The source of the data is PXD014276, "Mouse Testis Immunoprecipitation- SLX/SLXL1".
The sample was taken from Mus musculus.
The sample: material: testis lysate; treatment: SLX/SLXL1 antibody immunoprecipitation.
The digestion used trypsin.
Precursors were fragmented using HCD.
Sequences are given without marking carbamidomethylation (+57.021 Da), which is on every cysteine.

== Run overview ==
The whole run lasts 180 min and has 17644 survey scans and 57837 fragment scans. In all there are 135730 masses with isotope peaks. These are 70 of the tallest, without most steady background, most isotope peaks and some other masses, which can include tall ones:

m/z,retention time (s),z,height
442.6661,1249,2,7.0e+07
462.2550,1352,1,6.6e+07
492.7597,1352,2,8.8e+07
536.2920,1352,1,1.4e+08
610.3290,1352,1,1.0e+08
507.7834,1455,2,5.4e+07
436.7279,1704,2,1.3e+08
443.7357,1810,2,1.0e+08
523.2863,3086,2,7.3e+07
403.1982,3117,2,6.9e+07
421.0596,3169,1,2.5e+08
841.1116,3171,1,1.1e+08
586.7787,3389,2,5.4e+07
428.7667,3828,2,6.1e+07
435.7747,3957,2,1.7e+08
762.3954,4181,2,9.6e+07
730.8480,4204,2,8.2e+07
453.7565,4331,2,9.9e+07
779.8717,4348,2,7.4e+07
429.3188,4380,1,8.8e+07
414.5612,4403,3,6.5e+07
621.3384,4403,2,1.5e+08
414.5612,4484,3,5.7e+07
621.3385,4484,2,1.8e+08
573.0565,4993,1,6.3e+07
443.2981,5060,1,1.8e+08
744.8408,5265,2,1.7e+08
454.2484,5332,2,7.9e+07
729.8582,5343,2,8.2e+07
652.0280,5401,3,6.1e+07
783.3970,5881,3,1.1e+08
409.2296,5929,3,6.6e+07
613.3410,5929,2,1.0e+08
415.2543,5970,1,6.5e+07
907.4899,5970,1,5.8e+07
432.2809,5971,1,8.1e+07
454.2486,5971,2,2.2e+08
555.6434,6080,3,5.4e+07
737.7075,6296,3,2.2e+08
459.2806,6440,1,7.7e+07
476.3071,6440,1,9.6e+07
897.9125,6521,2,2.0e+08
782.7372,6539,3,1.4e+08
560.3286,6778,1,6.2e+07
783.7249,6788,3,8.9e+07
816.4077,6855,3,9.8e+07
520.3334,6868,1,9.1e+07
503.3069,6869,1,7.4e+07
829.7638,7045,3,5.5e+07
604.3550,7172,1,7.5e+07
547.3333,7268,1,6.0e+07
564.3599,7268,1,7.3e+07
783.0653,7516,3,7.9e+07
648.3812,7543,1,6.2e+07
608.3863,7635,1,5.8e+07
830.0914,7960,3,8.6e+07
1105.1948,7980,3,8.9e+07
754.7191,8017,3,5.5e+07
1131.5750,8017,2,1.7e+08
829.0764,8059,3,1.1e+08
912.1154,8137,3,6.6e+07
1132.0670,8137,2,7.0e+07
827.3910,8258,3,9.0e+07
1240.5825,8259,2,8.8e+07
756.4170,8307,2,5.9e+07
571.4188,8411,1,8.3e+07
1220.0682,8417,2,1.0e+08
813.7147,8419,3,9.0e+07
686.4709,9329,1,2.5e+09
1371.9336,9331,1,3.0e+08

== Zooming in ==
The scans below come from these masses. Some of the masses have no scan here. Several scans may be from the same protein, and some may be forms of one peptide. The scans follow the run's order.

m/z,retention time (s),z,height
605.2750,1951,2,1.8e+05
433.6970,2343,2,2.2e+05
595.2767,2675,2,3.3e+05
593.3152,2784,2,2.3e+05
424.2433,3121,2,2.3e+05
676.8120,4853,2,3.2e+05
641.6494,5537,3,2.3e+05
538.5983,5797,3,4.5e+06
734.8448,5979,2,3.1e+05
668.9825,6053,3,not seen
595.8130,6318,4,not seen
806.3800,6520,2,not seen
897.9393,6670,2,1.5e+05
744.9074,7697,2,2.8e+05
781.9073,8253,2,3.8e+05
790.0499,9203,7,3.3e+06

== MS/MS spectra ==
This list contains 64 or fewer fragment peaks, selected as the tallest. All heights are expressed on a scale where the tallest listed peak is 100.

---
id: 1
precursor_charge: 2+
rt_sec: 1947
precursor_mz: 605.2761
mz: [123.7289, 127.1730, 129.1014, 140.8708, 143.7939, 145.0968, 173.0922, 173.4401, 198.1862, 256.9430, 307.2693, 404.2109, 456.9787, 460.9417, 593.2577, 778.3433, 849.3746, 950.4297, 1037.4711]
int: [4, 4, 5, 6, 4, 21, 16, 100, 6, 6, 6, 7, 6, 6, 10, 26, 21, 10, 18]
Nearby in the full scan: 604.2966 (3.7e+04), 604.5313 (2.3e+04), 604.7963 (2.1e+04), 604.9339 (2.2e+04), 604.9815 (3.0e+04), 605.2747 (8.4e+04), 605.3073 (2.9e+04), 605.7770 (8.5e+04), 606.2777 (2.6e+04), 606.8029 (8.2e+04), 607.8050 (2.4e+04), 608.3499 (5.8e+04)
Call: TASTAGQADMEK
Certainty: fairly confident
Runners-up: none
Interpreted peaks:
m/z 778.3433: y7
m/z 849.3746: y8
m/z 145.0968: a2
m/z 1037.4711: y10
m/z 173.0922: b2
m/z 593.2577: y5
m/z 950.4297: y9
m/z 129.1014: y1-H2O

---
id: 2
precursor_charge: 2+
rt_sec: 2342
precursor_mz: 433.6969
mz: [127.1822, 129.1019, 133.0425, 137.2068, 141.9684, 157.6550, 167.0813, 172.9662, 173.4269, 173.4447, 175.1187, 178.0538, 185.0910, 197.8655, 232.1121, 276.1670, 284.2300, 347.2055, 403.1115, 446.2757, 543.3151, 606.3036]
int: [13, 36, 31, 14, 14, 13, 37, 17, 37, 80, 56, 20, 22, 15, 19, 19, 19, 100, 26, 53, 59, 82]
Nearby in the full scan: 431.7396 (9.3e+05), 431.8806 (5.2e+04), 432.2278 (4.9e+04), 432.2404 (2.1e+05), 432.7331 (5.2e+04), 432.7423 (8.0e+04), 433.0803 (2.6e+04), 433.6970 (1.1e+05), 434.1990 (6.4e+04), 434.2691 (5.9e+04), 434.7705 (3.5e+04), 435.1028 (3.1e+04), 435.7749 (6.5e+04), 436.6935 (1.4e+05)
Call: EMCVATR
Certainty: confident
Runners-up: none
Interpreted peaks:
m/z 347.2055: y3
m/z 606.3036: y5
m/z 175.1187: y1
m/z 446.2757: y4
m/z 133.0425: imm C(cam)
m/z 403.1115: b3-H2O
m/z 276.1670: y2

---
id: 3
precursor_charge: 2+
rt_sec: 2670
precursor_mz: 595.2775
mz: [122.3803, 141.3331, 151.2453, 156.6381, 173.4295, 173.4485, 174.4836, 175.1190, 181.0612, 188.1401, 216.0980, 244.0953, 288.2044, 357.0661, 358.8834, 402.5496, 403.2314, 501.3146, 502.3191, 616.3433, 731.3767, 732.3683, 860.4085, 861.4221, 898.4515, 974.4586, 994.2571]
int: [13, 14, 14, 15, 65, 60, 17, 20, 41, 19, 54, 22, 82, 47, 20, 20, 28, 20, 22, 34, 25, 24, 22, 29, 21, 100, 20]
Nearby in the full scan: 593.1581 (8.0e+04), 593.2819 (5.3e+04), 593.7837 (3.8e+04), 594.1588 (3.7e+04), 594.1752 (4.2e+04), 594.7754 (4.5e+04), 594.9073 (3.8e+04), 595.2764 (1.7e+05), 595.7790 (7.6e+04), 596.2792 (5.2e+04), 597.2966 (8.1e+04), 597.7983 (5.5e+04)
Call: SQNEDNVDLR
Certainty: confident
Runners-up: none
Interpreted peaks:
m/z 974.4586: y8
m/z 288.2044: y2
m/z 216.0980: b2
m/z 616.3433: y5
m/z 403.2314: y3
m/z 731.3767: y6
m/z 860.4085: y7
m/z 244.0953: internal NE
m/z 175.1190: y1

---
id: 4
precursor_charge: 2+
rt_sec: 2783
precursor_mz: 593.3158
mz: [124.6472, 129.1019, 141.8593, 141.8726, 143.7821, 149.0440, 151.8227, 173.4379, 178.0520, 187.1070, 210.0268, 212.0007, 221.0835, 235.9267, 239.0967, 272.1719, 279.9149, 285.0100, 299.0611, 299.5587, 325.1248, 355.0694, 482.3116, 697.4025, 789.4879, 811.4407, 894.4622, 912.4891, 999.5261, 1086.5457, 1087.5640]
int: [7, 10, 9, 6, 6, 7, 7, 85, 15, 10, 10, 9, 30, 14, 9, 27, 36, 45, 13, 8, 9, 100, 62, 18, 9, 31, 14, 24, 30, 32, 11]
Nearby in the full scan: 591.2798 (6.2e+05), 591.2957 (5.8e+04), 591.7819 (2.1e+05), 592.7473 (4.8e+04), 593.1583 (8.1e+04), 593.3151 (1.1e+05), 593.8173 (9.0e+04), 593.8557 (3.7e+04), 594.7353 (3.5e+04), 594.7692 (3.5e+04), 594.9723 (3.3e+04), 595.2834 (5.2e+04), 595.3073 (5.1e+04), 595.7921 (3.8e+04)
Call: VSSTNNTPIPR
Certainty: confident
Runners-up: none
Interpreted peaks:
m/z 482.3116: y4
m/z 1086.5457: y10
m/z 811.4407: y7
m/z 999.5261: y9
m/z 272.1719: y2
m/z 912.4891: y8
m/z 697.4025: y6
m/z 894.4622: y8-H2O
m/z 187.1070: b2

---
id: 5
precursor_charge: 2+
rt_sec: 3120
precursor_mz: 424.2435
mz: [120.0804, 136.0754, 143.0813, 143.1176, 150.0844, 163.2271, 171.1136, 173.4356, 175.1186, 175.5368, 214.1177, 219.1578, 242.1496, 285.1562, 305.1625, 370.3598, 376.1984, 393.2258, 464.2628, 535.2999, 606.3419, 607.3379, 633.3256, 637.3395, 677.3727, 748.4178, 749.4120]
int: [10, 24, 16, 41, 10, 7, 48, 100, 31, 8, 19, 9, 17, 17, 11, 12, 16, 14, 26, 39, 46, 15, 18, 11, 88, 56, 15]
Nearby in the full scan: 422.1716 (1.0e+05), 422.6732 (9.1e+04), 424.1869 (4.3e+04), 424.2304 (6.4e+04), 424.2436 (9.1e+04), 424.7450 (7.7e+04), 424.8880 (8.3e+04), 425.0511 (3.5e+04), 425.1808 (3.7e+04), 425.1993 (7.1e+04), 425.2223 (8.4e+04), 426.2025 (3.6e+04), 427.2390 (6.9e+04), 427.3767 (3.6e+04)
Call: VAAAAAAFR
Certainty: confident
Runners-up: none
Interpreted peaks:
m/z 677.3727: y7
m/z 748.4178: y8
m/z 171.1136: b2
m/z 606.3419: y6
m/z 143.1176: a2
m/z 535.2999: y5
m/z 175.1186: y1
m/z 464.2628: y4
m/z 214.1177: internal AAA
m/z 242.1496: b3
m/z 285.1562: internal AAAA
m/z 143.0813: internal AA
m/z 376.1984: y3-NH3
m/z 393.2258: y3
m/z 305.1625: y2-NH3
m/z 120.0804: imm F

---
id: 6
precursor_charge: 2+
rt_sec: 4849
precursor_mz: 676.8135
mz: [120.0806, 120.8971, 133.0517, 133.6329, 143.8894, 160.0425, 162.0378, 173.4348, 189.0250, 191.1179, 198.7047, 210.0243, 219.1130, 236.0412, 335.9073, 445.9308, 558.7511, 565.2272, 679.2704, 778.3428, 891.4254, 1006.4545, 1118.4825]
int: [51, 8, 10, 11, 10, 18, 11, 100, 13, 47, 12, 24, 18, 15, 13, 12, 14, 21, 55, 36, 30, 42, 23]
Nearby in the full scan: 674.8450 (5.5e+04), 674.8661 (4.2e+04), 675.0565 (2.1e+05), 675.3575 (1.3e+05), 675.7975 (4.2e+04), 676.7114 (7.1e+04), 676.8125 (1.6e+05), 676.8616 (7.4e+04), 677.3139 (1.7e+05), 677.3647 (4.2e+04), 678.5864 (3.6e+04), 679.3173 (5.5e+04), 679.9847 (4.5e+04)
Call: AFQDLVNCEEK
Certainty: confident
Runners-up: none
Interpreted peaks:
m/z 679.2704: y5
m/z 120.0806: imm F
m/z 191.1179: a2
m/z 1006.4545: y8
m/z 778.3428: y6
m/z 891.4254: y7
m/z 565.2272: y4
m/z 219.1130: b2
m/z 558.7511: y9-H2O++

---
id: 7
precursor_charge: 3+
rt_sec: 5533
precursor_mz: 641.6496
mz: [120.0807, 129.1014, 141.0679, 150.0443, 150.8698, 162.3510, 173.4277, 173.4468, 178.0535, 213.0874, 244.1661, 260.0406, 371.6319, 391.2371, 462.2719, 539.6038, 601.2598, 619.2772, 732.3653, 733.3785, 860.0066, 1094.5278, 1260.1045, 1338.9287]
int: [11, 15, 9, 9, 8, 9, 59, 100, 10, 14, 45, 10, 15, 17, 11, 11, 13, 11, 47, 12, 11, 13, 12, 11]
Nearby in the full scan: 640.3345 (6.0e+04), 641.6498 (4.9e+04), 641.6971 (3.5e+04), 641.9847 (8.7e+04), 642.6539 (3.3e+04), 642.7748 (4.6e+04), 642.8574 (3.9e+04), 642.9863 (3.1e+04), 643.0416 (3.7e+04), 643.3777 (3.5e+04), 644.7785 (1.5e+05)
Call: KMEETIPDQQNFAFPK
Certainty: fairly confident
Runners-up: none
Interpreted peaks:
m/z 732.3653: b6
m/z 244.1661: y2
m/z 391.2371: y3
m/z 129.1014: y1-H2O
m/z 1094.5278: y9
m/z 619.2772: b5
m/z 462.2719: y4
m/z 120.0807: imm F

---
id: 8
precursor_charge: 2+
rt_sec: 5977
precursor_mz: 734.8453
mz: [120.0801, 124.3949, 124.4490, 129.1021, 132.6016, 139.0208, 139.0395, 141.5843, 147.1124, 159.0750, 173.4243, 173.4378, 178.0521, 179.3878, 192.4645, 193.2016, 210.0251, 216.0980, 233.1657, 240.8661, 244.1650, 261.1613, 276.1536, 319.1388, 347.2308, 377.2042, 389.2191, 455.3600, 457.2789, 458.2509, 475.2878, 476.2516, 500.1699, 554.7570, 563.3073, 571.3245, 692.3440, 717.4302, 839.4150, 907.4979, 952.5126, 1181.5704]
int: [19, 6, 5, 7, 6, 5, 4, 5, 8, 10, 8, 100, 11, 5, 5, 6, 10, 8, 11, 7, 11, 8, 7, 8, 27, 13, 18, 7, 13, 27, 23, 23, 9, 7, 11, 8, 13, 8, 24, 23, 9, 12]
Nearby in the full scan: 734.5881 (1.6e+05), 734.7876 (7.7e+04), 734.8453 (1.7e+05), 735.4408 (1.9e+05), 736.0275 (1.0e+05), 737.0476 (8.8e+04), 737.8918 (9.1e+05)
Call: TGEDNLFESVTEK
Certainty: confident
Runners-up: none
Interpreted peaks:
m/z 839.4150: y7
m/z 120.0801: imm F
m/z 377.2042: y3
m/z 692.3440: y6
m/z 1181.5704: y10
m/z 563.3073: y5
m/z 159.0750: b2
m/z 500.1699: b5-NH3
m/z 952.5126: y8
m/z 147.1124: y1
m/z 129.1021: y1-H2O
m/z 276.1536: y2

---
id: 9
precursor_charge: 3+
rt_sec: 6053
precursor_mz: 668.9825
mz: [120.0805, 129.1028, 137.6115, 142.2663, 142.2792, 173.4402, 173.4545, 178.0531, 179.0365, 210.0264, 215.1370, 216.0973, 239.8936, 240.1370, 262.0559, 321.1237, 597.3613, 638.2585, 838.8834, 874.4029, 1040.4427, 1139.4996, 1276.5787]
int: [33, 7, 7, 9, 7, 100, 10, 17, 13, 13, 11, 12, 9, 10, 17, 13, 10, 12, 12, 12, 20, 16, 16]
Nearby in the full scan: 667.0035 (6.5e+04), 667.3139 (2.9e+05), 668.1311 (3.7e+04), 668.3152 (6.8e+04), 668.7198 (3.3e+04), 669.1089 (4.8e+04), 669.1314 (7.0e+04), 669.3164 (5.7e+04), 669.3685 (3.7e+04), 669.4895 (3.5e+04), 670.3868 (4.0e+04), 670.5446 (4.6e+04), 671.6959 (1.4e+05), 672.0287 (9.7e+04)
Call: GSLASIAEHVDSSLSCSER
Certainty: fairly confident
Runners-up: none
Interpreted peaks:
m/z 1040.4427: y9
m/z 1276.5787: y11
m/z 1139.4996: y10
m/z 838.8834: y15++
m/z 638.2585: y5
m/z 874.4029: y16++
m/z 240.1370: b3-H2O

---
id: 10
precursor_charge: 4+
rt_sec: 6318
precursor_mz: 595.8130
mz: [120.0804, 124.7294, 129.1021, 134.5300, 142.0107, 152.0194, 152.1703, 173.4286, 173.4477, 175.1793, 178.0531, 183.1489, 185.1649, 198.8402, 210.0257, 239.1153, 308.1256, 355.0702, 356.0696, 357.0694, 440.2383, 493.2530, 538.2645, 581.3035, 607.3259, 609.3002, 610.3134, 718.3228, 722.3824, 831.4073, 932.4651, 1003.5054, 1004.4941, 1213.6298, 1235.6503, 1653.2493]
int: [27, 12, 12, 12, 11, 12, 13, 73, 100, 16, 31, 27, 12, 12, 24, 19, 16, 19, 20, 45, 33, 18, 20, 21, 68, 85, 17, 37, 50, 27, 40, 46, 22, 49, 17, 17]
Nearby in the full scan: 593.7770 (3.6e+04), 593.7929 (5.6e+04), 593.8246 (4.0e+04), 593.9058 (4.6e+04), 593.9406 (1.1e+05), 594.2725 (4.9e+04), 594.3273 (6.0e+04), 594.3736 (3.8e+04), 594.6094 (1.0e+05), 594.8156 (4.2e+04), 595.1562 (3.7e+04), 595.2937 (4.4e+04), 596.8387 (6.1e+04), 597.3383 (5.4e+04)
Call: THLADAITTSGVPLATLYDHQR
Certainty: fairly confident
Runners-up: none
Interpreted peaks:
m/z 609.3002: b6
m/z 607.3259: y10++
m/z 722.3824: b7
m/z 1213.6298: y10
m/z 1003.5054: y8
m/z 932.4651: y7
m/z 718.3228: y5
m/z 440.2383: y3
m/z 831.4073: y6
m/z 581.3035: a6
m/z 538.2645: b5
m/z 239.1153: b2
m/z 493.2530: y8-H2O++

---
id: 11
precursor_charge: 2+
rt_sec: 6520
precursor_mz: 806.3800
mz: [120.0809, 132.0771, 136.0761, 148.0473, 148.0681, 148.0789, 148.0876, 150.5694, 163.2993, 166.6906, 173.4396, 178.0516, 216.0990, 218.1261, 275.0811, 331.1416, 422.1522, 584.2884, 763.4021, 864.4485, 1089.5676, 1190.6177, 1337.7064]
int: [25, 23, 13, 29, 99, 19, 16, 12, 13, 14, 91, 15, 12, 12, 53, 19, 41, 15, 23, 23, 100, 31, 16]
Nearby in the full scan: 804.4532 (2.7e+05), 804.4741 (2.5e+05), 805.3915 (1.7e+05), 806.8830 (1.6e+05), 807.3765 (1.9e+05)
Call: NCFTPQTGLSDIMK
Certainty: fairly confident
Runners-up: none
Interpreted peaks:
m/z 1089.5676: y10
m/z 275.0811: b2
m/z 422.1522: b3
m/z 1190.6177: y11
m/z 120.0809: imm F
m/z 763.4021: y7
m/z 864.4485: y8

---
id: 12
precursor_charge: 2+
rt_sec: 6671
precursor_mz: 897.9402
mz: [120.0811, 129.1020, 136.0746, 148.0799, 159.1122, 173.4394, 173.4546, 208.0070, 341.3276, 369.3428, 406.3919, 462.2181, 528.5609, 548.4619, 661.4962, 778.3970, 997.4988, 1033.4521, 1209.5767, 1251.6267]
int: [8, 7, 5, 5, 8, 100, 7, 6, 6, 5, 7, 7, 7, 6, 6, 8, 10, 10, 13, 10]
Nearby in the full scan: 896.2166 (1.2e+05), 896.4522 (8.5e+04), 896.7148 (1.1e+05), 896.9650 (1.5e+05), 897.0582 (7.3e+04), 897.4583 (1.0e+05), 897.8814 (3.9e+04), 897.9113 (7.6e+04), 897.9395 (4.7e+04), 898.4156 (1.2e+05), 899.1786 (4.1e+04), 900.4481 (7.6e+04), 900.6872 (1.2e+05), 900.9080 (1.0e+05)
Call: (pyro)-QQFAKPDPLNSEYFK
Certainty: tentative
Runners-up: none
Interpreted peaks:
m/z 1209.5767: b11
m/z 997.4988: y8
m/z 778.3970: y13++
m/z 120.0811: imm F
m/z 129.1020: y1-H2O
m/z 136.0746: imm Y

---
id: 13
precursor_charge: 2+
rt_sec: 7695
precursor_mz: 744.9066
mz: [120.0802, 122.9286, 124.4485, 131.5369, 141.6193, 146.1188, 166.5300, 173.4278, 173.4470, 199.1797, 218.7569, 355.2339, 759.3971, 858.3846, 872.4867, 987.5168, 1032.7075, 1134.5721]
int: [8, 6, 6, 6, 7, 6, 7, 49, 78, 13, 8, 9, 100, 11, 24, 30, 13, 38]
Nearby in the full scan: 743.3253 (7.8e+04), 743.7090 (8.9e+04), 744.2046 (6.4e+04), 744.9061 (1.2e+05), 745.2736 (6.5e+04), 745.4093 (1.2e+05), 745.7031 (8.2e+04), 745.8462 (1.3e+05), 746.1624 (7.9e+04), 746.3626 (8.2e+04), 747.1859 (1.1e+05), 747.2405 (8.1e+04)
Call: LLQFDLPGTSLER
Certainty: fairly confident
Runners-up: none
Interpreted peaks:
m/z 759.3971: y7
m/z 1134.5721: y10
m/z 987.5168: y9
m/z 872.4867: y8
m/z 199.1797: a2
m/z 355.2339: b3
m/z 120.0802: imm F

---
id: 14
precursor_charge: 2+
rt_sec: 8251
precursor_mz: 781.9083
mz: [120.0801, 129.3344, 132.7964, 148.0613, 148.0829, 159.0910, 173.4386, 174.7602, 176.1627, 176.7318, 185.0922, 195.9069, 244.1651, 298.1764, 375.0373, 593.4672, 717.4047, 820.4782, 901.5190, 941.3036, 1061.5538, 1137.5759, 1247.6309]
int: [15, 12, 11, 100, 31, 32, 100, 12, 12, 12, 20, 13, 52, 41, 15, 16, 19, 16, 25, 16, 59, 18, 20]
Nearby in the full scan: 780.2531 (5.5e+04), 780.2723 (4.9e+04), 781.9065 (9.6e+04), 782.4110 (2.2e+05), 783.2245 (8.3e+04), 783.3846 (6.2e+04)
Call: TTLWCALQMTLPK
Certainty: fairly confident
Runners-up: none
Interpreted peaks:
m/z 1061.5538: y9
m/z 244.1651: y2
m/z 298.1764: b3-H2O
m/z 159.0910: imm W
m/z 901.5190: y8
m/z 1247.6309: y10
m/z 185.0922: b2-H2O
m/z 717.4047: y6

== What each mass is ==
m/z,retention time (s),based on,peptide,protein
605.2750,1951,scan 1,TASTAGQADMEK,Meioc
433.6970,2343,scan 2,EMCVATR,Meioc
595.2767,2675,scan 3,SQNEDNVDLR,Meioc
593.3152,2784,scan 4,VSSTNNTPIPR,Meioc
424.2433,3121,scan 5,VAAAAAAFR,Meioc
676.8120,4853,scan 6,AFQDLVNCEEK,Meioc
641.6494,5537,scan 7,KMEETIPDQQNFAFPK,Meioc
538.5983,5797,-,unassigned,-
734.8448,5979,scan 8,TGEDNLFESVTEK,Meioc
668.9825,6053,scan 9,GSLASIAEHVDSSLSCSER,Cep350
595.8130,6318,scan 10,THLADAITTSGVPLATLYDHQR,Cep350
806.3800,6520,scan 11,NCFTPQTGLSDIMK,Meioc
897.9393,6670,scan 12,(pyro)-QQFAKPDPLNSEYFK (uncertain),"Meioc, if the peptide is right"
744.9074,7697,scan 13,LLQFDLPGTSLER,Cep350
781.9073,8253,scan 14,TTLWCALQMTLPK,Meioc
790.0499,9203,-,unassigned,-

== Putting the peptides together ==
- Scans 1, 2, 3, 4, 5, 6, 7, 8, 11 and 14: 10 peptides of Meiosis-specific coiled-coil domain-containing protein MEIOC (Meioc, A2AG06). These scans cover residues 25-33, 71-80, 273-286, 386-401, 574-586, 798-808, 900-906 and 910-945 of its 965 residues. Scan 12 may belong here too.
- Scans 9, 10 and 13: 3 peptides of Centrosome-associated protein 350 (Cep350, E9Q309). These scans cover residues 1265-1277, 1455-1476 and 2152-2170 of its 3095 residues.